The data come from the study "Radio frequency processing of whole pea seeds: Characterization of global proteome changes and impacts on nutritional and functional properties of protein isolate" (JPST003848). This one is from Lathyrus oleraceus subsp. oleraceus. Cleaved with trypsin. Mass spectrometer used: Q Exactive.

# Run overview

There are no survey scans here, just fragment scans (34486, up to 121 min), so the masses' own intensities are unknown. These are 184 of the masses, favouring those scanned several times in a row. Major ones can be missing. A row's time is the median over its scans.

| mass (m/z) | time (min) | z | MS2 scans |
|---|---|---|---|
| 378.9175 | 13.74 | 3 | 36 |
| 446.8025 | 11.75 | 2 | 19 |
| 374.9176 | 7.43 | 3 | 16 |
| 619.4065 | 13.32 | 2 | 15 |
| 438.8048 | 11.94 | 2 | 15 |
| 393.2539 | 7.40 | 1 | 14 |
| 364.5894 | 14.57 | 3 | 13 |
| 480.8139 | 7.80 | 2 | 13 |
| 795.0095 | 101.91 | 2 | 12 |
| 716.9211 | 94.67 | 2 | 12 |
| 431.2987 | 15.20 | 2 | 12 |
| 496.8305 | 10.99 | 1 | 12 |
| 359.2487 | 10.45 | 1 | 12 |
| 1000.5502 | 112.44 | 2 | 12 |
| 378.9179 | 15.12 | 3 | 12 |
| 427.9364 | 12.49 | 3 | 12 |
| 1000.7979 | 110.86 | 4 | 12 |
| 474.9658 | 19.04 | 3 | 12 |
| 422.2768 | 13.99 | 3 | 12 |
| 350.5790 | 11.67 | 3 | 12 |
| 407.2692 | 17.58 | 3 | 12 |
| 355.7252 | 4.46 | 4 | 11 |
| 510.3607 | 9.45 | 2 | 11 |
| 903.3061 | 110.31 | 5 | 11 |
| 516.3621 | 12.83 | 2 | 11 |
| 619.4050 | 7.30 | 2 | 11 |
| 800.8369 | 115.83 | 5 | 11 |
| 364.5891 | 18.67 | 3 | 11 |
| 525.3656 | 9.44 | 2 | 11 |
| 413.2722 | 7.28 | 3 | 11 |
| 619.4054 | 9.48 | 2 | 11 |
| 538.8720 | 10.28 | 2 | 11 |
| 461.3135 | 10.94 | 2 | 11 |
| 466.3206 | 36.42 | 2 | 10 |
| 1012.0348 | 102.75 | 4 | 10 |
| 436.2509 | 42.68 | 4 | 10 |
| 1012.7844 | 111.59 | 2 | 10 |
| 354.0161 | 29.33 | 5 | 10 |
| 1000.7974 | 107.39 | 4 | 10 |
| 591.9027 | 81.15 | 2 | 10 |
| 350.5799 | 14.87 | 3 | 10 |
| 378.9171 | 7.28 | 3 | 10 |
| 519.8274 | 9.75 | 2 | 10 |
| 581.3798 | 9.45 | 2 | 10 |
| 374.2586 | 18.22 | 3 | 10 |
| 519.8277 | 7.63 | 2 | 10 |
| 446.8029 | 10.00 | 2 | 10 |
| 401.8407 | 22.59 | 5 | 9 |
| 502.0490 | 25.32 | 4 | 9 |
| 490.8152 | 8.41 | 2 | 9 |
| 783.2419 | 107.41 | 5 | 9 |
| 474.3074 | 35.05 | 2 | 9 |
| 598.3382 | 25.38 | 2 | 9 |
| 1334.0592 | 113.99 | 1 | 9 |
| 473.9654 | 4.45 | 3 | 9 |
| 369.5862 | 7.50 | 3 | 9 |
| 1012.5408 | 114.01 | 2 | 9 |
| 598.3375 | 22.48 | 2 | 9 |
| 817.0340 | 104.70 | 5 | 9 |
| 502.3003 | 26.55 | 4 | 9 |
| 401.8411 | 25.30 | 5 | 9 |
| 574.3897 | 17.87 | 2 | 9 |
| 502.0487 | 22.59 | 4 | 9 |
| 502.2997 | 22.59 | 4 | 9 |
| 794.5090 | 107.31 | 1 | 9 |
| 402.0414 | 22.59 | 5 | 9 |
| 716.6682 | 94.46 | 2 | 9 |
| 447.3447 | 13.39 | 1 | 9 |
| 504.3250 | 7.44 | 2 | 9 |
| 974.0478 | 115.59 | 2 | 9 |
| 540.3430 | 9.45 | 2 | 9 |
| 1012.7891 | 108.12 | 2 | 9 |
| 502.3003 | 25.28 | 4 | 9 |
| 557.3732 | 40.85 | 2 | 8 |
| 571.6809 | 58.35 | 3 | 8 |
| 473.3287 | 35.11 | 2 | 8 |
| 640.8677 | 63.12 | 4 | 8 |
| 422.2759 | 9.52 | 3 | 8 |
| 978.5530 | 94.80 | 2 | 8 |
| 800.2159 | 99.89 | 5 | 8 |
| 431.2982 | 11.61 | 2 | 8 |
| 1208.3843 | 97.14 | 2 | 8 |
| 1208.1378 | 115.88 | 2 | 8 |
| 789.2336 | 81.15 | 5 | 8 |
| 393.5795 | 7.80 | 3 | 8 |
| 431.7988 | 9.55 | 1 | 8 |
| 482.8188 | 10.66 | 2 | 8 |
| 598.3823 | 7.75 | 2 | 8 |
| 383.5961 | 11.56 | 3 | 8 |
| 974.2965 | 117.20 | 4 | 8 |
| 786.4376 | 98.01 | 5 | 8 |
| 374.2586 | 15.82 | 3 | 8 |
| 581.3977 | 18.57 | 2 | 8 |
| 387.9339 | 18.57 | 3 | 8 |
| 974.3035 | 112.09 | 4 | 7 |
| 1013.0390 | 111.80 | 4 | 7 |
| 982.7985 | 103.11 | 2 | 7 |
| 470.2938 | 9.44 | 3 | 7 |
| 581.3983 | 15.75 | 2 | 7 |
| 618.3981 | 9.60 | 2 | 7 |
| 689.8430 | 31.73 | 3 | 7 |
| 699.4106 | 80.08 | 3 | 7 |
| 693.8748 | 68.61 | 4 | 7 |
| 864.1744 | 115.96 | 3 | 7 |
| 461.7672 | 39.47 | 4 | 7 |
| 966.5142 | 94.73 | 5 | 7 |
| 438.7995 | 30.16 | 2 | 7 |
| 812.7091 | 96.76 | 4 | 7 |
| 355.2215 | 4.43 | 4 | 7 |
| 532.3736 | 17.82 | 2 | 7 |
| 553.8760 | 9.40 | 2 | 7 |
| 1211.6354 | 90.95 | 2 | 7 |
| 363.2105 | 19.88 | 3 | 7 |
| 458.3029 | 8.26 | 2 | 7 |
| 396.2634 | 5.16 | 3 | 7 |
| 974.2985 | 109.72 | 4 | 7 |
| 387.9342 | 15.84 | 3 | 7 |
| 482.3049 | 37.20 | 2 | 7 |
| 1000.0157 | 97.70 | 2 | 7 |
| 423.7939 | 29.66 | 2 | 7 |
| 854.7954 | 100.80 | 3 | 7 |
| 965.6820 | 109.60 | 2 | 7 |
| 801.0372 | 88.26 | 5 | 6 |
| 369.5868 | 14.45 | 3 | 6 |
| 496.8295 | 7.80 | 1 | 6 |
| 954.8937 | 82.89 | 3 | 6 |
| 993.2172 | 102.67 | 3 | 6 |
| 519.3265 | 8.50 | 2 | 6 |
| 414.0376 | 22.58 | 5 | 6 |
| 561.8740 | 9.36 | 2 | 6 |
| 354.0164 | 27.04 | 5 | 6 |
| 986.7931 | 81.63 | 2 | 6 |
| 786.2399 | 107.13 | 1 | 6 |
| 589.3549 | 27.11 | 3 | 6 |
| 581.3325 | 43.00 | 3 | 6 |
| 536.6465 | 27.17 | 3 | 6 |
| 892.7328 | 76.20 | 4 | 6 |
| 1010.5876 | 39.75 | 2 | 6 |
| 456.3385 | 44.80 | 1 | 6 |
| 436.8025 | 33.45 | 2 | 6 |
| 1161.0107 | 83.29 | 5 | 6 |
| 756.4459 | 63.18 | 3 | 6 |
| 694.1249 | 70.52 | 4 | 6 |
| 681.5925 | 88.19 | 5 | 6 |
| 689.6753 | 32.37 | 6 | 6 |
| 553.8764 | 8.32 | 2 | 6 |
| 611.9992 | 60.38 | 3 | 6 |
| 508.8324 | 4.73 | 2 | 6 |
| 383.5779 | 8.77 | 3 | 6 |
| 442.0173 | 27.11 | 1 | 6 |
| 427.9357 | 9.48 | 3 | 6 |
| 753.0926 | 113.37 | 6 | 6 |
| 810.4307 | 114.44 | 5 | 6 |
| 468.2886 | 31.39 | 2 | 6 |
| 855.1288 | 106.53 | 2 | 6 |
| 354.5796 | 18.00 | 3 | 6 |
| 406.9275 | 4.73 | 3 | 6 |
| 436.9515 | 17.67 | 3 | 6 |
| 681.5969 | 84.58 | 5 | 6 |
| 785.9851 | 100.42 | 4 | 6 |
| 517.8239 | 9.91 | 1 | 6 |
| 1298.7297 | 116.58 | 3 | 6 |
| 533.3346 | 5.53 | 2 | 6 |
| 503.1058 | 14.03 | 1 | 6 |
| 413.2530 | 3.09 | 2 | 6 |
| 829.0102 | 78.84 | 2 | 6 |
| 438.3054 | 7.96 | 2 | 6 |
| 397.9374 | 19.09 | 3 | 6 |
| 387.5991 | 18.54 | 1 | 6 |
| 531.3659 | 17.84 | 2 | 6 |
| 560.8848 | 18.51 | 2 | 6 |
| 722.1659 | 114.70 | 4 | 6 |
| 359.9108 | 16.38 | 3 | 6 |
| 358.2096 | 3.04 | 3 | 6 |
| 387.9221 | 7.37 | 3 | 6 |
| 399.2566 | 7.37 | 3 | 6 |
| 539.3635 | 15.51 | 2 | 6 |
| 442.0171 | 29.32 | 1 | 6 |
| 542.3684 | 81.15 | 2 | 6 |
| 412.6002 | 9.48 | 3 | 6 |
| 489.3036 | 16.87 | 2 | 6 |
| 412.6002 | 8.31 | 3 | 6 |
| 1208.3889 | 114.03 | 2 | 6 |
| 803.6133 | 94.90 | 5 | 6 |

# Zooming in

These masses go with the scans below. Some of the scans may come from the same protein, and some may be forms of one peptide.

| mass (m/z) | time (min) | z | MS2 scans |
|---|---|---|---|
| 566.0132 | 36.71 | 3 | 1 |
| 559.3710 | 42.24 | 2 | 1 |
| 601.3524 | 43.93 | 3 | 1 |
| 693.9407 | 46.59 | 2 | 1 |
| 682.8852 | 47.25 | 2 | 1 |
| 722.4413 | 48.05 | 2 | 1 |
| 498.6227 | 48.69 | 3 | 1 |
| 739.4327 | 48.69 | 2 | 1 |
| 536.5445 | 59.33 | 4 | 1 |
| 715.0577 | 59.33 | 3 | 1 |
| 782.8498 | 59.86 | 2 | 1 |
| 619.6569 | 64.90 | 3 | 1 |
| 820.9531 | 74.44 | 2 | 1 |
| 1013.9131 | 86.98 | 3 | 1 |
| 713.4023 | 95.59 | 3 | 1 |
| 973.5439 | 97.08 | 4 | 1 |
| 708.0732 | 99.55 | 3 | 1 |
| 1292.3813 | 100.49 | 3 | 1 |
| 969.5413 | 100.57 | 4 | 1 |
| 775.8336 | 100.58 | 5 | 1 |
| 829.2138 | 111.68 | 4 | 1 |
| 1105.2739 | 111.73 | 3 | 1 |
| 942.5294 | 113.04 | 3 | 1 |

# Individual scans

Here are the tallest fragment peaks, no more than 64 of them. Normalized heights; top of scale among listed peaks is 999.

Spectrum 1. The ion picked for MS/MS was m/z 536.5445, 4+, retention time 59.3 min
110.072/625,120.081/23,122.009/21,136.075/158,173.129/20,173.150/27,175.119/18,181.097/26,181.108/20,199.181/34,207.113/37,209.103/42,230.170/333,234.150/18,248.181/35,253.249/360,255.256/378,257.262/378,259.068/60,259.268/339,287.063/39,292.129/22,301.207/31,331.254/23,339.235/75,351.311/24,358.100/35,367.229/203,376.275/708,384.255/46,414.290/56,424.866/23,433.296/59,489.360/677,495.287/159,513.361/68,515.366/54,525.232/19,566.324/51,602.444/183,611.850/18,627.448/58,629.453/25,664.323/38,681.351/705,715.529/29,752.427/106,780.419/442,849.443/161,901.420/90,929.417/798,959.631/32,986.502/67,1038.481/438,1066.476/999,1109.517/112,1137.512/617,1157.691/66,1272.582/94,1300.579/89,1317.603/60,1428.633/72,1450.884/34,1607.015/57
Hits:
1. [+229.1629]-HQADVC[+45.9877]HAYQLLIK[+229.1629] (strong)
From: Legumain prodomain domain-containing protein (KIW84_042150, A0A9D4XBT9)
Marked peaks:
| m/z | ion |
|---|---|
| 110.072 | imm(H) |
| 136.075 | imm(Y) |
| 181.108 | internal HA-CO |
| 209.103 | internal HA |
| 230.170 | cleaved tag |
| 259.068 | internal C[+45.9877]H-CO |
| 287.063 | internal C[+45.9877]H |
| 292.129 | internal YQ |
| 339.235 | a1 |
| 358.100 | internal C[+45.9877]HA |
| 367.229 | b1 |
| 376.275 | y1 |
| 489.360 | y2 |
| 495.287 | b2 |
| 525.232 | b7-NH3++ |
| 566.324 | b3 |
| 602.444 | y3 |
| 664.323 | b4-NH3 |
| 681.351 | b4 |
| 715.529 | y4 |
| 752.427 | a5 |
| 780.419 | b5 |
| 901.420 | a6 |
| 929.417 | b6 |
| 1038.481 | a7 |
| 1066.476 | b7 |
| 1109.517 | a8 |
| 1137.512 | b8 |
| 1272.582 | a9 |
| 1300.579 | b9 |
| 1428.633 | b10 |

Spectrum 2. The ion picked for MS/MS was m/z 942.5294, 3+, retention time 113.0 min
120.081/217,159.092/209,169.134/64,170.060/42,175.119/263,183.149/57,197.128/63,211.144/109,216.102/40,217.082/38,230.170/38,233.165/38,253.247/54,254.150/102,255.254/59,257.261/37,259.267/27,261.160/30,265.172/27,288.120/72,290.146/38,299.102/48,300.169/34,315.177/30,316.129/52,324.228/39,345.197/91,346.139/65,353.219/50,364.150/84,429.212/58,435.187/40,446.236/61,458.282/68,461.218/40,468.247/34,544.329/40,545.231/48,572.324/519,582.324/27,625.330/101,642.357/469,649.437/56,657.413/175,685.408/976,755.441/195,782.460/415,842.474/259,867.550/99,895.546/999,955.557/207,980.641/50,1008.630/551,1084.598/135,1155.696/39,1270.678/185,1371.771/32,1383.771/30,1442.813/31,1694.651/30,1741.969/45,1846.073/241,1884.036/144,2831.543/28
Hits:
1. [TMT6plex]-DLNLPLIFTDALWELSLPVGVDR (very strong)
From: Alpha/beta hydrolase fold-3 domain-containing protein (KIW84_065485, A0A9D4WGW5)
Marked peaks:
| m/z | ion |
|---|---|
| 120.081 | imm(F) |
| 159.092 | imm(W) |
| 169.134 | internal PV-CO |
| 175.119 | y1 |
| 183.149 | internal LP-CO |
| 197.128 | internal PV |
| 211.144 | internal LP |
| 217.082 | internal TD |
| 230.170 | cleaved tag |
| 233.165 | internal IF-CO |
| 254.150 | internal PVG |
| 261.160 | internal IF |
| 288.120 | internal TDA |
| 290.146 | y2 |
| 300.169 | internal LW |
| 316.129 | internal WE |
| 324.228 | internal LPL |
| 345.197 | b1 |
| 346.139 | internal FTD-H2O |
| 353.219 | internal PVGV |
| 364.150 | internal FTD |
| 429.212 | y4-NH3 |
| 435.187 | internal FTDA |
| 446.236 | y4 |
| 458.282 | b2 |
| 468.247 | internal PVGVD |
| 544.329 | a3 |
| 572.324 | b3 |
| 625.330 | y6-NH3 |
| 642.357 | y6 |
| 657.413 | a4 |
| 685.408 | b4 |
| 755.441 | y7 |
| 782.460 | b5 |
| 842.474 | y8 |
| 867.550 | a6 |
| 895.546 | b6 |
| 955.557 | y9 |
| 980.641 | a7 |
| 1008.630 | b7 |
| 1084.598 | y10 |
| 1155.696 | b8 |
| 1270.678 | y11 |
| 1371.771 | b10 |
| 1383.771 | y12 |
| 1442.813 | b11 |
| 1741.969 | b13 |

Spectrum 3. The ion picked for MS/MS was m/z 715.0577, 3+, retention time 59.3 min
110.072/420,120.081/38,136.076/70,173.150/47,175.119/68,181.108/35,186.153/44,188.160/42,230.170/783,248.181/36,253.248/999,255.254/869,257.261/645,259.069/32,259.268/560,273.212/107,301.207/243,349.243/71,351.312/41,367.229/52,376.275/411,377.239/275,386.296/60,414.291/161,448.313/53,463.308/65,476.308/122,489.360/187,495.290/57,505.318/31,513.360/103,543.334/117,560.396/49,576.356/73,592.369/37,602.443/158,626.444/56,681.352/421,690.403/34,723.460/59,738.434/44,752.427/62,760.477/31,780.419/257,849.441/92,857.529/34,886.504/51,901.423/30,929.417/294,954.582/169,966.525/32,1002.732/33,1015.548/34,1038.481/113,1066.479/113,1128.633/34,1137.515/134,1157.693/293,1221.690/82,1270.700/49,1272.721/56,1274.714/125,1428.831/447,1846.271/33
The same neutral mass as scan 1, at another charge and at about the same time. The peaks in common include that scan's b4, b5, b6, b7, b8, y1, y2 and y3.
Hits:
1. [+229.1629]-HQADVC[+45.9877]HAYQLLIK[+229.1629] (strong)
From: Legumain prodomain domain-containing protein (KIW84_042150, A0A9D4XBT9)
Marked peaks:
| m/z | ion |
|---|---|
| 110.072 | imm(H) |
| 136.076 | imm(Y) |
| 230.170 | cleaved tag |
| 367.229 | b1 |
| 376.275 | y1 |
| 489.360 | y2 |
| 495.290 | b2 |
| 602.443 | y3 |
| 681.352 | b4 |
| 752.427 | a5 |
| 780.419 | b5 |
| 901.423 | a6 |
| 929.417 | b6 |
| 1038.481 | a7 |
| 1066.479 | b7 |
| 1137.515 | b8 |

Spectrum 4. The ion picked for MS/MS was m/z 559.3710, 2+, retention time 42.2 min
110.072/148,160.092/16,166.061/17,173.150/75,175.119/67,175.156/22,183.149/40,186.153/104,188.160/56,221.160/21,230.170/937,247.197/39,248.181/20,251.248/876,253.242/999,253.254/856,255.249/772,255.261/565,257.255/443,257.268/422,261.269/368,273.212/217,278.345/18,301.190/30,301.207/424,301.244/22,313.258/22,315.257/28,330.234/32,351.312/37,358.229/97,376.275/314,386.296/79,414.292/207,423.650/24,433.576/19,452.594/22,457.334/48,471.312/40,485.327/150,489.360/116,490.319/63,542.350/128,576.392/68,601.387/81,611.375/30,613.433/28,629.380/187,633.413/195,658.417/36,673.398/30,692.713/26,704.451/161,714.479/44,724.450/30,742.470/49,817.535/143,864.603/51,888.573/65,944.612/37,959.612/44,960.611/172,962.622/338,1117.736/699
Hits:
1. [TMT6plex]-ALAGSLK[TMT6plex] (very strong)
From: Uncharacterized protein (KIW84_074098, A0A9D4VSV0)
Marked peaks:
| m/z | ion |
|---|---|
| 230.170 | cleaved tag |
| 273.212 | a1 |
| 301.207 | b1 |
| 376.275 | y1 |
| 386.296 | a2 |
| 414.292 | b2 |
| 457.334 | a3 |
| 485.327 | b3 |
| 489.360 | y2 |
| 542.350 | b4 |
| 576.392 | y3 |
| 601.387 | a5 |
| 611.375 | b5-H2O |
| 629.380 | b5 |
| 633.413 | y4 |
| 704.451 | y5 |
| 724.450 | b6-H2O |
| 742.470 | b6 |
| 817.535 | y6 |
| 1117.736 | prec |

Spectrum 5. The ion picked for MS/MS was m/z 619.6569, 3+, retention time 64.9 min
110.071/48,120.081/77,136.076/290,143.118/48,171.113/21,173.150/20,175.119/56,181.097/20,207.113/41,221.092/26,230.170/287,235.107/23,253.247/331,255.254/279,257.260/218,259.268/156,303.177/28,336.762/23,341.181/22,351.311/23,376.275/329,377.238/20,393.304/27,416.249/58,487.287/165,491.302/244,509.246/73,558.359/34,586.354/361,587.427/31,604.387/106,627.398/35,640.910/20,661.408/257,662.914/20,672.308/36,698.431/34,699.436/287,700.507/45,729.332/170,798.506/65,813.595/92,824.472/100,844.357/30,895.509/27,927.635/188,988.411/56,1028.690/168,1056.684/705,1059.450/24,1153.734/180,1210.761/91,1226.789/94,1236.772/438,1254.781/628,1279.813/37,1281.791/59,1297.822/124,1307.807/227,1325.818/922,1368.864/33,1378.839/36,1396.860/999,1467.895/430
Hits:
1. [TMT6plex]-WAVLVAGSN[Deamidated]GYGNYR (very strong)
From: Legumain prodomain domain-containing protein (KIW84_042150, A0A9D4XBT9)
Marked peaks:
| m/z | ion |
|---|---|
| 136.076 | imm(Y) |
| 175.119 | y1 |
| 230.170 | cleaved tag |
| 416.249 | b1 |
| 487.287 | b2 |
| 509.246 | y4 |
| 558.359 | a3 |
| 586.354 | b3 |
| 672.308 | y5 |
| 699.436 | b4 |
| 729.332 | y6 |
| 798.506 | b5 |
| 844.357 | y7 |
| 988.411 | y9 |
| 1059.450 | y10 |

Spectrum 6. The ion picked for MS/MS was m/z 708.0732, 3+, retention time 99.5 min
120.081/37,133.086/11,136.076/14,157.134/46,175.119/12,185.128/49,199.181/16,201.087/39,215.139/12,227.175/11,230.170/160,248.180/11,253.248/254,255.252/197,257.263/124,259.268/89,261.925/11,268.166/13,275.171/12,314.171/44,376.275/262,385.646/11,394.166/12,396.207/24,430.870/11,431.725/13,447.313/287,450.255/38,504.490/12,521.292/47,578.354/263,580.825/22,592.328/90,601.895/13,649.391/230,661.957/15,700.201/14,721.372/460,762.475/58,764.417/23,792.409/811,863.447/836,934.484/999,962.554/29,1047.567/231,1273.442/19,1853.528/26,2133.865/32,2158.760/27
Hits:
1. [TMT6plex]-GYAAEAAAILAELAMAK[TMT6plex] (very strong)
From: protein-serine/threonine phosphatase (KIW84_025424, A0A9D4YKF4)
Marked peaks:
| m/z | ion |
|---|---|
| 136.076 | imm(Y) |
| 157.134 | internal AI-CO |
| 185.128 | internal AI |
| 199.181 | internal IL-CO |
| 201.087 | internal AE |
| 227.175 | internal IL |
| 230.170 | cleaved tag |
| 314.171 | internal LAE |
| 376.275 | y1 |
| 447.313 | y2 |
| 450.255 | b2 |
| 521.292 | b3 |
| 578.354 | y3 |
| 592.328 | b4 |
| 649.391 | y4 |
| 721.372 | b5 |
| 762.475 | y5 |
| 764.417 | a6 |
| 792.409 | b6 |
| 863.447 | b7 |
| 934.484 | b8 |
| 962.554 | y7 |
| 1047.567 | b9 |

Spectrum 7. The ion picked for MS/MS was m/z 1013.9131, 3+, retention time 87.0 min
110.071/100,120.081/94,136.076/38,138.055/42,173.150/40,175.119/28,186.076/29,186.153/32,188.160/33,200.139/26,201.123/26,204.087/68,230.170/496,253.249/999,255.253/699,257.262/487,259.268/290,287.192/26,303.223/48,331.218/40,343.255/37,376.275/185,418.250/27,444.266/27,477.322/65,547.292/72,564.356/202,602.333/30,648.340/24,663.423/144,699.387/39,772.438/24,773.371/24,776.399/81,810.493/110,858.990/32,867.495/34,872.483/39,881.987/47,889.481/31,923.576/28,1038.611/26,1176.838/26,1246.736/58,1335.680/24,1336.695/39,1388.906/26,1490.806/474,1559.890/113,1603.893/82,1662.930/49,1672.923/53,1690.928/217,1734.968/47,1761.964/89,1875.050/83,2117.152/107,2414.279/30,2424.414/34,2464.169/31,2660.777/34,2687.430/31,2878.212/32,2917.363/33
Hits:
1. [TMT6plex]-TSETQIK[TMT6plex]EDLSALQNLFVSTK[TMT6plex] (very strong)
From: Uncharacterized protein (KIW84_074098, A0A9D4VSV0)
Marked peaks:
| m/z | ion |
|---|---|
| 120.081 | imm(F) |
| 230.170 | cleaved tag |
| 303.223 | a1 |
| 331.218 | b1 |
| 376.275 | y1 |
| 418.250 | b2 |
| 477.322 | y2 |
| 547.292 | b3 |
| 564.356 | y3 |
| 602.333 | internal K[TMT6plex]ED |
| 648.340 | b4 |
| 663.423 | y4 |
| 776.399 | b5 |
| 810.493 | y5 |
| 872.483 | b12-H2O++ |
| 889.481 | b6 |
| 923.576 | y6 |
| 1246.736 | b7 |
| 1490.806 | b9 |
| 1603.893 | b10 |
| 1662.930 | a11 |
| 1672.923 | b11-H2O |
| 1690.928 | b11 |
| 1761.964 | b12 |
| 1875.050 | b13 |
| 2117.152 | b15 |

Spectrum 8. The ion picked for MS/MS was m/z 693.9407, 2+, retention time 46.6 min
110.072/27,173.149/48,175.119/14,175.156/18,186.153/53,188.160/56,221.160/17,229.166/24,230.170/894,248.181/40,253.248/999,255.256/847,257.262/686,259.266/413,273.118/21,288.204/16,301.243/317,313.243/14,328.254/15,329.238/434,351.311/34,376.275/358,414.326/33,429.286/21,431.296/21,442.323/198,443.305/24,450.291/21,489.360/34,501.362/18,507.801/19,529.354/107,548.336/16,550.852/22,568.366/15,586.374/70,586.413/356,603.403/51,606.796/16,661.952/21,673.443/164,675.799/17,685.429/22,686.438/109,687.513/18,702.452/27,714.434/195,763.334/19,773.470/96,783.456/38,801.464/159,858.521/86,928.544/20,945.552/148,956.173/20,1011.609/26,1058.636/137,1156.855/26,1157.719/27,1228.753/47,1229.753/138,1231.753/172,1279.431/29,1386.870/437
Hits:
1. [TMT6plex]-VISGQSPLK[TMT6plex] (very strong)
From: Plastoglobulin-1, chloroplastic (PG1, Q9ZP40)
Marked peaks:
| m/z | ion |
|---|---|
| 230.170 | cleaved tag |
| 273.118 | internal SGQ |
| 301.243 | a1 |
| 329.238 | b1 |
| 376.275 | y1 |
| 414.326 | a2 |
| 442.323 | b2 |
| 489.360 | y2 |
| 501.362 | a3 |
| 529.354 | b3 |
| 568.366 | b4-H2O |
| 586.374 | b4 |
| 586.413 | y3 |
| 673.443 | y4 |
| 685.429 | prec-NH3++ |
| 686.438 | a5 |
| 714.434 | b5 |
| 773.470 | a6 |
| 783.456 | b6-H2O |
| 801.464 | b6 |
| 858.521 | y6 |
| 945.552 | y7 |
| 1011.609 | b8 |
| 1058.636 | y8 |
| 1386.870 | prec |

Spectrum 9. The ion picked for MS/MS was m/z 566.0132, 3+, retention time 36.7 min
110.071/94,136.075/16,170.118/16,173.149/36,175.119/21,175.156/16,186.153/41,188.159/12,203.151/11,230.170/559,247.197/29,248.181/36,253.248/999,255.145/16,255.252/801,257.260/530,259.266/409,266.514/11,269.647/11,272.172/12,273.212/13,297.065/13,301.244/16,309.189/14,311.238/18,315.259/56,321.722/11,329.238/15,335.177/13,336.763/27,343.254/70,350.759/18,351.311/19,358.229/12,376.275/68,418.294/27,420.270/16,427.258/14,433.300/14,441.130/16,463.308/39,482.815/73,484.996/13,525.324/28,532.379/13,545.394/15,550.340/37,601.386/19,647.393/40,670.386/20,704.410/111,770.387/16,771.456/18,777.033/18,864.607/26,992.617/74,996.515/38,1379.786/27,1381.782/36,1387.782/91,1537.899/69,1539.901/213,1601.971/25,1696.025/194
Hits:
1. [TMT6plex]-IK[TMT6plex]YEGPSSK[TMT6plex] (strong)
From: Xylose isomerase (KIW84_040385, A0A9D4XA28)
Marked peaks:
| m/z | ion |
|---|---|
| 136.075 | imm(Y) |
| 230.170 | cleaved tag |
| 315.259 | a1 |
| 343.254 | b1 |
| 350.759 | b2++ |
| 376.275 | y1 |
| 463.308 | y2 |
| 525.324 | b5++ |
| 550.340 | y3 |
| 647.393 | y4 |
| 704.410 | y5 |
| 992.617 | b4 |
| 996.515 | y7 |
| 1696.025 | prec |

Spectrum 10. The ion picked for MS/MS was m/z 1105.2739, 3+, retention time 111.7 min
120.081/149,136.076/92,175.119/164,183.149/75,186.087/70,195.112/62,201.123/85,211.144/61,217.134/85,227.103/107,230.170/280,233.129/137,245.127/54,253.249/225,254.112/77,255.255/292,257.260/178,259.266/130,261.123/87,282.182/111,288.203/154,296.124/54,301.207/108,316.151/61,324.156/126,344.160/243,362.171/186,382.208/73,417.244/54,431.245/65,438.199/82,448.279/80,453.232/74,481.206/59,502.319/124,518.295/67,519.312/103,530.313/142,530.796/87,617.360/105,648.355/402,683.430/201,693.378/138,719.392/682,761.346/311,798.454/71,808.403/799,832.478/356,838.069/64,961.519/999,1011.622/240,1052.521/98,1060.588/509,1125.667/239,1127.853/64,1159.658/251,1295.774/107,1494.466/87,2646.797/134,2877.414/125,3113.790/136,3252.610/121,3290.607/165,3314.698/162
Hits:
1. [TMT6plex]-AFAEALEVVPYTLAENAGLNPIAIVTELR (strong)
From: a variant or close relative of T-complex protein 1 subunit delta (KIW84_070236, A0A9D4VFP7)
Marked peaks:
| m/z | ion |
|---|---|
| 120.081 | imm(F) |
| 136.076 | imm(Y) |
| 175.119 | y1 |
| 183.149 | internal PI-CO |
| 186.087 | internal NA |
| 201.123 | internal VT |
| 211.144 | internal PI |
| 230.170 | cleaved tag |
| 233.129 | internal PY-CO |
| 261.123 | internal PY |
| 282.182 | internal PIA |
| 288.203 | y2 |
| 301.207 | b1 |
| 344.160 | internal PYT-H2O |
| 362.171 | internal PYT |
| 382.208 | internal GLNP |
| 417.244 | y3 |
| 448.279 | b2 |
| 518.295 | y4 |
| 519.312 | b3 |
| 617.360 | y5 |
| 648.355 | b4 |
| 719.392 | b5 |
| 832.478 | b6 |
| 961.519 | b7 |
| 1011.622 | y9 |
| 1060.588 | b8 |
| 1125.667 | y10 |
| 1159.658 | b9 |
| 1295.774 | y12 |

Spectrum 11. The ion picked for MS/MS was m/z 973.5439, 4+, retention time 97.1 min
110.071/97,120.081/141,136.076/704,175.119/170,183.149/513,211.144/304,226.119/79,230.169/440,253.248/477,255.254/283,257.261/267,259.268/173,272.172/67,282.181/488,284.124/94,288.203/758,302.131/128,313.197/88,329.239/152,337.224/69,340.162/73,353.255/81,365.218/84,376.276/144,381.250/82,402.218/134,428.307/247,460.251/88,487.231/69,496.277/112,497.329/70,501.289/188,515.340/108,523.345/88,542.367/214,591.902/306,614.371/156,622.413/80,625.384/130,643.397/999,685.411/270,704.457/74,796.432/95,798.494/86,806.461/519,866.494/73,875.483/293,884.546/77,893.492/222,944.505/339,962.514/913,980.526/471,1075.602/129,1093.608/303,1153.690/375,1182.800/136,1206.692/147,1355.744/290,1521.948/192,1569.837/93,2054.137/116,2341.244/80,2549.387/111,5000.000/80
Hits:
1. [TMT6plex]-VVSQYSSLLAPIAVDSVLSVVDSDK[TMT6plex]PNM[Oxidation]VDLR (strong)
From: T-complex protein 1 subunit delta (KIW84_070236, A0A9D4VFP7)
Marked peaks:
| m/z | ion |
|---|---|
| 136.076 | imm(Y) |
| 175.119 | y1 |
| 183.149 | internal PI-CO |
| 211.144 | internal PI |
| 230.169 | cleaved tag |
| 282.181 | internal LAP |
| 288.203 | y2 |
| 329.239 | b1 |
| 381.250 | internal PIAV |
| 428.307 | b2 |
| 496.277 | internal PIAVD |
| 497.329 | b3-H2O |
| 515.340 | b3 |
| 625.384 | b4-H2O |
| 643.397 | b4 |
| 796.432 | y7-CH4SO |
| 806.461 | b5 |
| 875.483 | b6-H2O |
| 893.492 | b6 |
| 962.514 | b7-H2O |
| 980.526 | b7 |
| 1075.602 | b8-H2O |
| 1093.608 | b8 |
| 1153.690 | y8-CH4SO |
| 1206.692 | b9 |
| 1355.744 | y10-CH4SO |
| 1569.837 | y12-CH4SO |
Looks chimeric with: [TMT6plex]-K[TMT6plex]GQLVVVPQNFVVAEQAGEEEGLEYVVFK[TMT6plex], charge 4, m/z 974.05; its peaks: y1 376.276, y2 523.345, y3 622.413, y5 884.546, b7 1182.800, b10 1521.948

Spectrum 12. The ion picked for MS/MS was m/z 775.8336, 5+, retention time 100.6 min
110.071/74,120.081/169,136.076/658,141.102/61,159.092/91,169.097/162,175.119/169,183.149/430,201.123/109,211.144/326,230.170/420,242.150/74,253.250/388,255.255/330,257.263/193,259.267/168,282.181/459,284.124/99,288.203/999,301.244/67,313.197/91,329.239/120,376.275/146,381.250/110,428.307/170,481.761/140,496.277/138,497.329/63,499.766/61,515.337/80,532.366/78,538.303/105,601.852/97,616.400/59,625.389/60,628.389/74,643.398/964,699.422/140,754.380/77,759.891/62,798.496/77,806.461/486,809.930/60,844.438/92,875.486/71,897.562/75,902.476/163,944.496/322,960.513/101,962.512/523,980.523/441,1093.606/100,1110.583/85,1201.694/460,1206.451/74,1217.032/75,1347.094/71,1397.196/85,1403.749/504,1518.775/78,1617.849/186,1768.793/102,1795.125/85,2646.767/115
Against scan 11, the neutral mass is about 16.01 Da lighter. Shared peaks include that scan's b2, b3, b4, b5, b7, b8, y1 and y2.
Hits:
1. [TMT6plex]-VVSQYSSLLAPIAVDSVLSVVDSDK[TMT6plex]PNMVDLR (strong)
From: T-complex protein 1 subunit delta (KIW84_070236, A0A9D4VFP7)
Marked peaks:
| m/z | ion |
|---|---|
| 136.076 | imm(Y) |
| 141.102 | internal AP-CO |
| 169.097 | internal AP |
| 175.119 | y1 |
| 183.149 | internal PI-CO |
| 201.123 | internal SL |
| 211.144 | internal PI |
| 230.170 | cleaved tag |
| 282.181 | internal LAP |
| 288.203 | y2 |
| 301.244 | a1 |
| 329.239 | b1 |
| 381.250 | internal PIAV |
| 428.307 | b2 |
| 496.277 | internal PIAVD |
| 497.329 | b3-H2O |
| 515.337 | b3 |
| 625.389 | b4-H2O |
| 643.398 | b4 |
| 759.891 | y11++ |
| 806.461 | b5 |
| 844.438 | y7 |
| 875.486 | b6-H2O |
| 902.476 | y14++ |
| 962.512 | b7-H2O |
| 980.523 | b7 |
| 1093.606 | b8 |
| 1201.694 | y8 |
| 1403.749 | y10 |
| 1518.775 | y11 |
| 1617.849 | y12 |

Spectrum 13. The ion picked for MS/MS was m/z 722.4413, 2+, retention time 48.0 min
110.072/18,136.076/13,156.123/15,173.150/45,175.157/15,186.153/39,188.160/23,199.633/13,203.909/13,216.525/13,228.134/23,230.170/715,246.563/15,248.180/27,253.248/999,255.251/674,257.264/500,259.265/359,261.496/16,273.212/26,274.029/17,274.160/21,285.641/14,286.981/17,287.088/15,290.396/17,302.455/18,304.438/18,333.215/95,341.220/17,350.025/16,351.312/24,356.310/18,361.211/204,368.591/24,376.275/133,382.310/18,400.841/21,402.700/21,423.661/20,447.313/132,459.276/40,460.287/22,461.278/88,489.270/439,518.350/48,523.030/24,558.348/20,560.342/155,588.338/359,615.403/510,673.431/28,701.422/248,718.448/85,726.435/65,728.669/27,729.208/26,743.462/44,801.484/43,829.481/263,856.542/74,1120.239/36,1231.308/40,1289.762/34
Hits:
1. [TMT6plex]-MQVLQPAAK[TMT6plex] (very strong)
From: T-complex protein 1 subunit delta (KIW84_070236, A0A9D4VFP7)
Marked peaks:
| m/z | ion |
|---|---|
| 230.170 | cleaved tag |
| 333.215 | a1 |
| 341.220 | internal QVL |
| 361.211 | b1 |
| 376.275 | y1 |
| 447.313 | y2 |
| 461.278 | a2 |
| 489.270 | b2 |
| 518.350 | y3 |
| 560.342 | a3 |
| 588.338 | b3 |
| 615.403 | y4 |
| 673.431 | a4 |
| 701.422 | b4 |
| 726.435 | y5-NH3 |
| 743.462 | y5 |
| 801.484 | a5 |
| 829.481 | b5 |
| 856.542 | y6 |

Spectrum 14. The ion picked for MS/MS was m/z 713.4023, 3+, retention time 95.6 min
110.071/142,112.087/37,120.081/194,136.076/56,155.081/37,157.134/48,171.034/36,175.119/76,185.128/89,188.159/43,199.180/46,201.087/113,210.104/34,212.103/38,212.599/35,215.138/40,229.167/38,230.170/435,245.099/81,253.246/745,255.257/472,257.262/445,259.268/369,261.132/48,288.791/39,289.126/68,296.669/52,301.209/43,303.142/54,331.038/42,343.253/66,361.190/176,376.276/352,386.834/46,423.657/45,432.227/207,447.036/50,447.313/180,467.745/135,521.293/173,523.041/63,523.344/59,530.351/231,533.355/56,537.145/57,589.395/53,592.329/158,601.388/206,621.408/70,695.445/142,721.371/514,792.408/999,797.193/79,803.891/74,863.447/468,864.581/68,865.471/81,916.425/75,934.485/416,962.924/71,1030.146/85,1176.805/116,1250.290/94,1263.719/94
Relative to scan 6, the neutral mass is about 15.99 Da heavier. Recurring here: scan 6's b3, b4, b5, b6, b7, b8, y1 and y2.
Hits:
1. [TMT6plex]-GYAAEAAAILAELAM[Oxidation]AK[TMT6plex] (very strong)
From: protein-serine/threonine phosphatase (KIW84_025424, A0A9D4YKF4)
Marked peaks:
| m/z | ion |
|---|---|
| 136.076 | imm(Y) |
| 230.170 | cleaved tag |
| 376.276 | y1 |
| 447.313 | y2 |
| 521.293 | b3 |
| 530.351 | y3-CH4SO |
| 592.329 | b4 |
| 601.388 | y4-CH4SO |
| 721.371 | b5 |
| 792.408 | b6 |
| 863.447 | b7 |
| 934.485 | b8 |

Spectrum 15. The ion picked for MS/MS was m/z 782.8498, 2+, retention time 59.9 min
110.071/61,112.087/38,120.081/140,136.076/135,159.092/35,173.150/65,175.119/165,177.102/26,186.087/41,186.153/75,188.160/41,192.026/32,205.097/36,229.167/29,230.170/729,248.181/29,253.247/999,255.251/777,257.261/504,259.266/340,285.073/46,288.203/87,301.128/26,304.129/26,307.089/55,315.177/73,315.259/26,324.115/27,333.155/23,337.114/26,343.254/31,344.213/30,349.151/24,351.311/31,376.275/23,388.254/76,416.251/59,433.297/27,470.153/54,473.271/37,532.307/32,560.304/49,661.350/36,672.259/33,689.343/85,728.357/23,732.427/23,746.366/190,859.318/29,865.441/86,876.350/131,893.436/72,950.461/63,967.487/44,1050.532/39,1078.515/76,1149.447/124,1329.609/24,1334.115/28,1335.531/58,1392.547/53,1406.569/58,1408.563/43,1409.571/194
Hits:
1. [+229.1629]-WGSEGFGQYC[+45.9877]R (strong)
From: a variant or close relative of aminopyrimidine aminohydrolase (KIW84_040874, A0A9D4X6M2)
Marked peaks:
| m/z | ion |
|---|---|
| 112.087 | imm(R-NH3) |
| 120.081 | imm(F) |
| 136.076 | imm(Y) |
| 159.092 | imm(W) |
| 175.119 | y1 |
| 230.170 | cleaved tag |
| 307.089 | y2-NH3 |
| 324.115 | y2 |
| 333.155 | internal FGQ |
| 349.151 | internal GQY |
| 388.254 | a1 |
| 416.251 | b1 |
| 470.153 | y3-NH3 |
| 473.271 | b2 |
| 532.307 | a3 |
| 560.304 | b3 |
| 661.350 | a4 |
| 672.259 | y5 |
| 689.343 | b4 |
| 728.357 | b5-H2O |
| 746.366 | b5 |
| 859.318 | y7-NH3 |
| 865.441 | a6 |
| 876.350 | y7 |
| 893.436 | b6 |
| 950.461 | b7 |
| 1078.515 | b8 |
| 1149.447 | y10 |

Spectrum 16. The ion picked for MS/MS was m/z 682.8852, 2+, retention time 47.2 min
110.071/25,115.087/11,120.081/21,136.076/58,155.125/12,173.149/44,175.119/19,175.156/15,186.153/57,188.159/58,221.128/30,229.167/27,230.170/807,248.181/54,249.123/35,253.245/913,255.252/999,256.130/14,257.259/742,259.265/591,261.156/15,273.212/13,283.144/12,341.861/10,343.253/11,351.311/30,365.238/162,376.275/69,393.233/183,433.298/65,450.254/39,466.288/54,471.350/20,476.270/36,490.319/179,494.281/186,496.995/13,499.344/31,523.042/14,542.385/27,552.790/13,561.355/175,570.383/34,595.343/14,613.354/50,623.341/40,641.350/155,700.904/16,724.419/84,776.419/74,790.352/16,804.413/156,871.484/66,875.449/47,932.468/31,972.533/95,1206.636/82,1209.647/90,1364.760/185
Hits:
1. [TMT6plex]-YTFYAGGK[TMT6plex] (very strong)
From: Phytocyanin domain-containing protein (KIW84_056788, A0A9D4X463)
Marked peaks:
| m/z | ion |
|---|---|
| 120.081 | imm(F) |
| 136.076 | imm(Y) |
| 230.170 | cleaved tag |
| 365.238 | a1 |
| 376.275 | y1 |
| 393.233 | b1 |
| 433.298 | y2 |
| 466.288 | a2 |
| 476.270 | b2-H2O |
| 490.319 | y3 |
| 494.281 | b2 |
| 561.355 | y4 |
| 613.354 | a3 |
| 623.341 | b3-H2O |
| 641.350 | b3 |
| 724.419 | y5 |
| 776.419 | a4 |
| 804.413 | b4 |
| 871.484 | y6 |
| 875.449 | b5 |
| 932.468 | b6 |
| 972.533 | y7 |
| 1364.760 | prec |

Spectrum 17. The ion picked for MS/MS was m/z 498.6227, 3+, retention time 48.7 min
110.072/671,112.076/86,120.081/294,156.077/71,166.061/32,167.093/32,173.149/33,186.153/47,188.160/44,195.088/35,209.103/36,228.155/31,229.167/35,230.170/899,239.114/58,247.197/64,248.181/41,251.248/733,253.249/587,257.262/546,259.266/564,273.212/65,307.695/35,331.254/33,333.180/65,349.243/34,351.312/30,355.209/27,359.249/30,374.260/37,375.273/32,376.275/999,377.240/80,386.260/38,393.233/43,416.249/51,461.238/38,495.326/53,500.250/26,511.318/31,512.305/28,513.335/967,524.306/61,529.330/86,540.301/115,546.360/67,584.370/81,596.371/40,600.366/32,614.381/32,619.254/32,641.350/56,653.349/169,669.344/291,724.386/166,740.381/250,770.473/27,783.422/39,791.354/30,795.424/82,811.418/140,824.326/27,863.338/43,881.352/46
Hits:
1. [TMT6plex]-FFEAAVAH[Oxidation]K[TMT6plex] (weak)
From: Xylose isomerase (KIW84_040385, A0A9D4XA28), if the peptide is right
Marked peaks:
| m/z | ion |
|---|---|
| 110.072 | imm(H) |
| 120.081 | imm(F) |
| 230.170 | cleaved tag |
| 349.243 | a1 |
| 359.249 | y1-NH3 |
| 376.275 | y1 |
| 377.240 | b1 |
| 511.318 | y2-H2O |
| 512.305 | y2-NH3 |
| 524.306 | b2 |
| 529.330 | y2 |
| 600.366 | y3 |
| 653.349 | b3 |
| 724.386 | b4 |
| 770.473 | y5 |
| 795.424 | b5 |

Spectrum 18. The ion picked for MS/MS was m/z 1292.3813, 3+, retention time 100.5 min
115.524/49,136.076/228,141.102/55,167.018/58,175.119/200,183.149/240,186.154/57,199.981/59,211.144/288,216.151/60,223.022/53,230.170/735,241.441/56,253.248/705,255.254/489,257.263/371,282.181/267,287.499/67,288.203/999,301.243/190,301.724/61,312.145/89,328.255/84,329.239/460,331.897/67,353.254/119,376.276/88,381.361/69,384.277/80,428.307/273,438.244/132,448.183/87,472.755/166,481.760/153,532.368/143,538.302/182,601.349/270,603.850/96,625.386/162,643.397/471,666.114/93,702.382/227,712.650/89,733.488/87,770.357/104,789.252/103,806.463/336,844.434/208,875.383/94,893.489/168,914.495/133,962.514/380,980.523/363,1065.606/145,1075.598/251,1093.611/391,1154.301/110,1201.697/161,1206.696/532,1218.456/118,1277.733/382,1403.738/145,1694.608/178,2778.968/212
Same neutral mass as scan 12, in a different charge state and at about the same time. Shared peaks include scan 12's b5, b7, b8, y1, y2, y7, y8 and y10.
Hits:
1. [TMT6plex]-VVSQYSSLLAPIAVDSVLSVVDSDK[TMT6plex]PNMVDLR (strong)
From: T-complex protein 1 subunit delta (KIW84_070236, A0A9D4VFP7)
Marked peaks:
| m/z | ion |
|---|---|
| 136.076 | imm(Y) |
| 175.119 | y1 |
| 183.149 | internal PI-CO |
| 211.144 | internal PI |
| 230.170 | cleaved tag |
| 282.181 | internal LAP |
| 288.203 | y2 |
| 301.243 | a1 |
| 329.239 | b1 |
| 428.307 | b2 |
| 601.349 | y8++ |
| 625.386 | b4-H2O |
| 643.397 | b4 |
| 702.382 | y10++ |
| 806.463 | b5 |
| 844.434 | y7 |
| 893.489 | b6 |
| 962.514 | b7-H2O |
| 980.523 | b7 |
| 1075.598 | b8-H2O |
| 1093.611 | b8 |
| 1201.697 | y8 |
| 1206.696 | b9 |
| 1277.733 | b10 |
| 1403.738 | y10 |

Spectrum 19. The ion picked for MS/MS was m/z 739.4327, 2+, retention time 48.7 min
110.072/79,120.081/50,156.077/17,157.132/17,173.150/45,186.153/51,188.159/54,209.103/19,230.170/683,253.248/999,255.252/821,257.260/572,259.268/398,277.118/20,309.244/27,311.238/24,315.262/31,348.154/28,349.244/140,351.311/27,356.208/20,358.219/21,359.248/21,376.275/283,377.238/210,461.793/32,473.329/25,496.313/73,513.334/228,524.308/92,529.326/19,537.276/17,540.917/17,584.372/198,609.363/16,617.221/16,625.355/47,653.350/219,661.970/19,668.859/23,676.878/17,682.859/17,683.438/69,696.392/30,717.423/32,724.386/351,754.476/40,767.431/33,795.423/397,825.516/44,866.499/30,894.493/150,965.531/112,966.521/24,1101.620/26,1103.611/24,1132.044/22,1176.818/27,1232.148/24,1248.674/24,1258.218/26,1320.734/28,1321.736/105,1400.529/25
Hits:
1. [TMT6plex]-FFEAAVAHK[TMT6plex] (very strong)
From: Xylose isomerase (KIW84_040385, A0A9D4XA28)
Marked peaks:
| m/z | ion |
|---|---|
| 110.072 | imm(H) |
| 120.081 | imm(F) |
| 230.170 | cleaved tag |
| 348.154 | internal FEA |
| 349.244 | a1 |
| 359.248 | y1-NH3 |
| 376.275 | y1 |
| 377.238 | b1 |
| 496.313 | a2 |
| 513.334 | y2 |
| 524.308 | b2 |
| 584.372 | y3 |
| 625.355 | a3 |
| 653.350 | b3 |
| 683.438 | y4 |
| 696.392 | a4 |
| 724.386 | b4 |
| 754.476 | y5 |
| 767.431 | a5 |
| 795.423 | b5 |
| 825.516 | y6 |
| 866.499 | a6 |
| 894.493 | b6 |
| 965.531 | b7 |
| 1101.620 | y8 |

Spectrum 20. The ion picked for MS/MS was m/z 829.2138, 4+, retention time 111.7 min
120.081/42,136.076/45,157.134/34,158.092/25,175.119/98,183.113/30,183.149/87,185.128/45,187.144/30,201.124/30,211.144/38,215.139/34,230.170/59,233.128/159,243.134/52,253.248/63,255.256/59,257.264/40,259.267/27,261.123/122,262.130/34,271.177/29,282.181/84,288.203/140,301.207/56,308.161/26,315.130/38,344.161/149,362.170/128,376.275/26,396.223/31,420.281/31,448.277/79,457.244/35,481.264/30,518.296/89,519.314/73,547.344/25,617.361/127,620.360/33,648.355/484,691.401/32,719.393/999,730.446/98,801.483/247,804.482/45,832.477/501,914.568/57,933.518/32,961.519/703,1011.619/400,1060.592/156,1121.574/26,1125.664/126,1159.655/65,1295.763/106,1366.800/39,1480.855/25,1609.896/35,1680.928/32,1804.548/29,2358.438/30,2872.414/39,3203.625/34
The same neutral mass as scan 10, in a different charge state and at about the same time. Recurring here: scan 10's b9, y1, y2, y4, y5, y9, y10 and y12.
Hits:
1. [TMT6plex]-AFAEALEVVPYTLAENAGLNPIAIVTELR (very strong)
From: a variant or close relative of T-complex protein 1 subunit delta (KIW84_070236, A0A9D4VFP7)
Marked peaks:
| m/z | ion |
|---|---|
| 120.081 | imm(F) |
| 136.076 | imm(Y) |
| 157.134 | internal AL-CO |
| 158.092 | y1-NH3 |
| 175.119 | y1 |
| 183.113 | internal VT-H2O |
| 183.149 | internal PI-CO |
| 185.128 | internal AL |
| 187.144 | internal TL-CO |
| 201.124 | internal VT |
| 211.144 | internal PI |
| 215.139 | internal TL |
| 230.170 | cleaved tag |
| 233.128 | internal PY-CO |
| 243.134 | internal LE |
| 261.123 | internal PY |
| 271.177 | y2-NH3 |
| 282.181 | internal PIA |
| 288.203 | y2 |
| 301.207 | b1 |
| 315.130 | internal AEN |
| 344.161 | internal PYT-H2O |
| 362.170 | internal PYT |
| 396.223 | internal NPIA |
| 420.281 | a2 |
| 448.277 | b2 |
| 518.296 | y4 |
| 519.314 | b3 |
| 617.361 | y5 |
| 620.360 | a4 |
| 648.355 | b4 |
| 691.401 | a5 |
| 719.393 | b5 |
| 730.446 | y6 |
| 801.483 | y7 |
| 804.482 | a6 |
| 832.477 | b6 |
| 914.568 | y8 |
| 933.518 | a7 |
| 961.519 | b7 |
| 1011.619 | y9 |
| 1060.592 | b8 |
| 1125.664 | y10 |
| 1159.655 | b9 |
| 1295.763 | y12 |
| 1366.800 | y13 |
| 1480.855 | y14 |
| 1609.896 | y15 |
| 1680.928 | y16 |

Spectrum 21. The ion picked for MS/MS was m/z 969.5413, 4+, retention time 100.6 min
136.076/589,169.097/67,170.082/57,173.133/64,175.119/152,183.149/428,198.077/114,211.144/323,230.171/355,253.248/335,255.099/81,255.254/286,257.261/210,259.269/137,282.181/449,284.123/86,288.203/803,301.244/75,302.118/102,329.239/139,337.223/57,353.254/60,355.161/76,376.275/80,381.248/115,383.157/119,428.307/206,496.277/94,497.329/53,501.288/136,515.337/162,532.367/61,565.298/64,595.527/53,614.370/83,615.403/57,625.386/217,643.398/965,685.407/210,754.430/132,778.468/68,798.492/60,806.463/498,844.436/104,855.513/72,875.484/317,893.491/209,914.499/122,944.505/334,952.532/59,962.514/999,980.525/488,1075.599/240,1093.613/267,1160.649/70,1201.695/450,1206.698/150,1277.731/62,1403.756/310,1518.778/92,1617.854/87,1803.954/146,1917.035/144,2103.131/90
Same neutral mass as scan 12, in a different charge state and at about the same time. Recurring here: scan 12's b8, y1, y2, y7, y8, y10, y11 and y12.
Hits:
1. [TMT6plex]-VVSQYSSLLAPIAVDSVLSVVDSDK[TMT6plex]PNMVDLR (very strong)
From: T-complex protein 1 subunit delta (KIW84_070236, A0A9D4VFP7)
Marked peaks:
| m/z | ion |
|---|---|
| 136.076 | imm(Y) |
| 169.097 | internal AP |
| 175.119 | y1 |
| 183.149 | internal PI-CO |
| 211.144 | internal PI |
| 230.171 | cleaved tag |
| 282.181 | internal LAP |
| 288.203 | y2 |
| 301.244 | a1 |
| 329.239 | b1 |
| 381.248 | internal PIAV |
| 428.307 | b2 |
| 496.277 | internal PIAVD |
| 497.329 | b3-H2O |
| 515.337 | b3 |
| 615.403 | a4 |
| 625.386 | b4-H2O |
| 643.398 | b4 |
| 778.468 | a5 |
| 806.463 | b5 |
| 844.436 | y7 |
| 875.484 | b6-H2O |
| 893.491 | b6 |
| 952.532 | a7 |
| 962.514 | b7-H2O |
| 980.525 | b7 |
| 1075.599 | b8-H2O |
| 1093.613 | b8 |
| 1201.695 | y8 |
| 1206.698 | b9 |
| 1277.731 | b10 |
| 1403.756 | y10 |
| 1518.778 | y11 |
| 1617.854 | y12 |
| 1803.954 | y14 |
| 1917.035 | y15 |
| 2103.131 | y17 |

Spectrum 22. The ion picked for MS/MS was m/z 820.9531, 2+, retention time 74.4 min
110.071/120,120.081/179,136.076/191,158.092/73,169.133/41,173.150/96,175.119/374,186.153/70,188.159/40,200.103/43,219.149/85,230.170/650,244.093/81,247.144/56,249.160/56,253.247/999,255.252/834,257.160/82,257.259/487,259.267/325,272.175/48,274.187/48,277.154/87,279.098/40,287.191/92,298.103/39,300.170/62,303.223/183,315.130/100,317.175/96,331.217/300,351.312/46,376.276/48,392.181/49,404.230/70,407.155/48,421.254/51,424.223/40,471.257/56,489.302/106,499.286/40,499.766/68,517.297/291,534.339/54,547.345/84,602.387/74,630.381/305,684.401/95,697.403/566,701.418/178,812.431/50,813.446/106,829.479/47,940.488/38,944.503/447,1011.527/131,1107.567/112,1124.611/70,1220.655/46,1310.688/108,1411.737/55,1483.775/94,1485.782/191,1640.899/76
Hits:
1. [TMT6plex]-TWLAQDYLFVR (very strong)
From: aminopyrimidine aminohydrolase (KIW84_040874, A0A9D4X6M2)
Marked peaks:
| m/z | ion |
|---|---|
| 120.081 | imm(F) |
| 136.076 | imm(Y) |
| 158.092 | y1-NH3 |
| 175.119 | y1 |
| 200.103 | internal AQ |
| 219.149 | internal FV-CO |
| 230.170 | cleaved tag |
| 244.093 | internal QD |
| 247.144 | internal FV |
| 249.160 | internal YL-CO |
| 257.160 | y2-NH3 |
| 272.175 | internal WL-CO |
| 274.187 | y2 |
| 277.154 | internal YL |
| 279.098 | internal DY |
| 300.170 | internal WL |
| 303.223 | a1 |
| 315.130 | internal AQD |
| 331.217 | b1 |
| 392.181 | internal DYL |
| 404.230 | y3-NH3 |
| 407.155 | internal QDY |
| 421.254 | y3 |
| 424.223 | internal YLF |
| 489.302 | a2 |
| 499.286 | b2-H2O |
| 517.297 | b2 |
| 534.339 | y4 |
| 602.387 | a3 |
| 630.381 | b3 |
| 697.403 | y5 |
| 701.418 | b4 |
| 812.431 | y6 |
| 829.479 | b5 |
| 940.488 | y7 |
| 944.503 | b6 |
| 1011.527 | y8 |
| 1107.567 | b7 |
| 1124.611 | y9 |
| 1220.655 | b8 |
| 1310.688 | y10 |
| 1640.899 | prec |

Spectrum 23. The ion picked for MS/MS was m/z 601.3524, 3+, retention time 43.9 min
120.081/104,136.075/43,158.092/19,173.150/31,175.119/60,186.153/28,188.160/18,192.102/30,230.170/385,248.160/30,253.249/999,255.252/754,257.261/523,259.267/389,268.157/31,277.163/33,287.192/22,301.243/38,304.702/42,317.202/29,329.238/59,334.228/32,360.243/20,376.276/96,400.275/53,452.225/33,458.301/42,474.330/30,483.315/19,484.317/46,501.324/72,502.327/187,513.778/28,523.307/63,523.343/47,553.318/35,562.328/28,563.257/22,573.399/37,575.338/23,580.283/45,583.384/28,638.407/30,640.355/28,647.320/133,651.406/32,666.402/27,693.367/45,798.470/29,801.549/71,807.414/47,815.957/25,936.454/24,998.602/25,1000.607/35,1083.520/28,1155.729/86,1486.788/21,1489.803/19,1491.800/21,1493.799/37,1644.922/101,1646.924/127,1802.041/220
Hits:
1. [TMT6plex]-GTSGDK[TMT6plex]FQFK[TMT6plex] (strong)
From: GOLD domain-containing protein (KIW84_065528, A0A9D4WEX0)
Marked peaks:
| m/z | ion |
|---|---|
| 120.081 | imm(F) |
| 230.170 | cleaved tag |
| 287.192 | b1 |
| 360.243 | a2 |
| 376.276 | y1 |
| 523.343 | y2 |
| 640.355 | b8++ |
| 647.320 | b5 |
| 651.406 | y3 |
| 798.470 | y4 |
| 1155.729 | y5 |
| 1802.041 | prec |

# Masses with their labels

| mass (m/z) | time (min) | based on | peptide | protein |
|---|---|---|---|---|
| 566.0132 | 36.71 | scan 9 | [TMT6plex]-IK[TMT6plex]YEGPSSK[TMT6plex] | Xylose isomerase (A0A9D4XA28) |
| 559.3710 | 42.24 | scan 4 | [TMT6plex]-ALAGSLK[TMT6plex] | Uncharacterized protein (A0A9D4VSV0) |
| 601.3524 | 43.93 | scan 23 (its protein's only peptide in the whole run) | [TMT6plex]-GTSGDK[TMT6plex]FQFK[TMT6plex] | GOLD domain-containing protein (A0A9D4WEX0) (rests on one peptide) |
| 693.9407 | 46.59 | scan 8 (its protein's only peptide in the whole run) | [TMT6plex]-VISGQSPLK[TMT6plex] | PG1 (rests on one peptide) |
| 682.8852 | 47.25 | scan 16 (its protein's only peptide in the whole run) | [TMT6plex]-YTFYAGGK[TMT6plex] | Phytocyanin domain-containing protein (A0A9D4X463) (rests on one peptide) |
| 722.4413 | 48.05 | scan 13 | [TMT6plex]-MQVLQPAAK[TMT6plex] | T-complex protein 1 subunit delta (A0A9D4VFP7) |
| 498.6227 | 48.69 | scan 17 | [TMT6plex]-FFEAAVAH[Oxidation]K[TMT6plex] (only a guess) | Xylose isomerase (A0A9D4XA28), if the peptide is right |
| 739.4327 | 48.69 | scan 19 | [TMT6plex]-FFEAAVAHK[TMT6plex] | Xylose isomerase (A0A9D4XA28) |
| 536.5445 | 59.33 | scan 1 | [+229.1629]-HQADVC[+45.9877]HAYQLLIK[+229.1629] | Legumain prodomain domain-containing protein (A0A9D4XBT9) |
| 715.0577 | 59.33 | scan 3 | [+229.1629]-HQADVC[+45.9877]HAYQLLIK[+229.1629] | Legumain prodomain domain-containing protein (A0A9D4XBT9) |
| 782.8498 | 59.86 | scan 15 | [+229.1629]-WGSEGFGQYC[+45.9877]R | a variant or close relative of aminopyrimidine aminohydrolase (A0A9D4X6M2) |
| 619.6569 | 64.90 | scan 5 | [TMT6plex]-WAVLVAGSN[Deamidated]GYGNYR | Legumain prodomain domain-containing protein (A0A9D4XBT9) |
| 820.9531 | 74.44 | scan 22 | [TMT6plex]-TWLAQDYLFVR | aminopyrimidine aminohydrolase (A0A9D4X6M2) |
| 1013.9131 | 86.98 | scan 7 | [TMT6plex]-TSETQIK[TMT6plex]EDLSALQNLFVSTK[TMT6plex] | Uncharacterized protein (A0A9D4VSV0) |
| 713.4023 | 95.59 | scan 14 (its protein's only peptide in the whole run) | [TMT6plex]-GYAAEAAAILAELAM[Oxidation]AK[TMT6plex] | protein-serine/threonine phosphatase (A0A9D4YKF4) (rests on one peptide) |
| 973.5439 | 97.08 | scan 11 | [TMT6plex]-VVSQYSSLLAPIAVDSVLSVVDSDK[TMT6plex]PNM[Oxidation]VDLR | T-complex protein 1 subunit delta (A0A9D4VFP7) |
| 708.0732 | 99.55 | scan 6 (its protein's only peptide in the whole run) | [TMT6plex]-GYAAEAAAILAELAMAK[TMT6plex] | protein-serine/threonine phosphatase (A0A9D4YKF4) (rests on one peptide) |
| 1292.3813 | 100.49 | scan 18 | [TMT6plex]-VVSQYSSLLAPIAVDSVLSVVDSDK[TMT6plex]PNMVDLR | T-complex protein 1 subunit delta (A0A9D4VFP7) |
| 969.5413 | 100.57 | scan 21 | [TMT6plex]-VVSQYSSLLAPIAVDSVLSVVDSDK[TMT6plex]PNMVDLR | T-complex protein 1 subunit delta (A0A9D4VFP7) |
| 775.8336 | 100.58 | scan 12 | [TMT6plex]-VVSQYSSLLAPIAVDSVLSVVDSDK[TMT6plex]PNMVDLR | T-complex protein 1 subunit delta (A0A9D4VFP7) |
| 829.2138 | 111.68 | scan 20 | [TMT6plex]-AFAEALEVVPYTLAENAGLNPIAIVTELR | a variant or close relative of T-complex protein 1 subunit delta (A0A9D4VFP7) |
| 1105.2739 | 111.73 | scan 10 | [TMT6plex]-AFAEALEVVPYTLAENAGLNPIAIVTELR | a variant or close relative of T-complex protein 1 subunit delta (A0A9D4VFP7) |
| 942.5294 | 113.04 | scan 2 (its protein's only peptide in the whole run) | [TMT6plex]-DLNLPLIFTDALWELSLPVGVDR | Alpha/beta hydrolase fold-3 domain-containing protein (A0A9D4WGW5) (rests on one peptide) |

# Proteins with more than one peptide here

- Scans 1, 3 and 5: 2 peptides of Legumain prodomain domain-containing protein (KIW84_042150, A0A9D4XBT9). These scans cover residues 48-76 of its 482 residues.
- Scans 4 and 7: 2 peptides of Uncharacterized protein (KIW84_074098, A0A9D4VSV0). These scans cover residues 99-105 and 322-342 of its 1360 residues.
- Scans 9 and 19: 2 peptides of Xylose isomerase (KIW84_040385, A0A9D4XA28). These scans cover residues 54-62 and 255-263 of its 479 residues. Scan 17 may belong here too.
- Scans 10, 11, 12, 13, 18, 20 and 21: 3 peptides of T-complex protein 1 subunit delta (KIW84_070236, A0A9D4VFP7) or of its close relatives.
- Scans 15 and 22: 2 peptides of aminopyrimidine aminohydrolase (KIW84_040874, A0A9D4X6M2) or of its close relatives.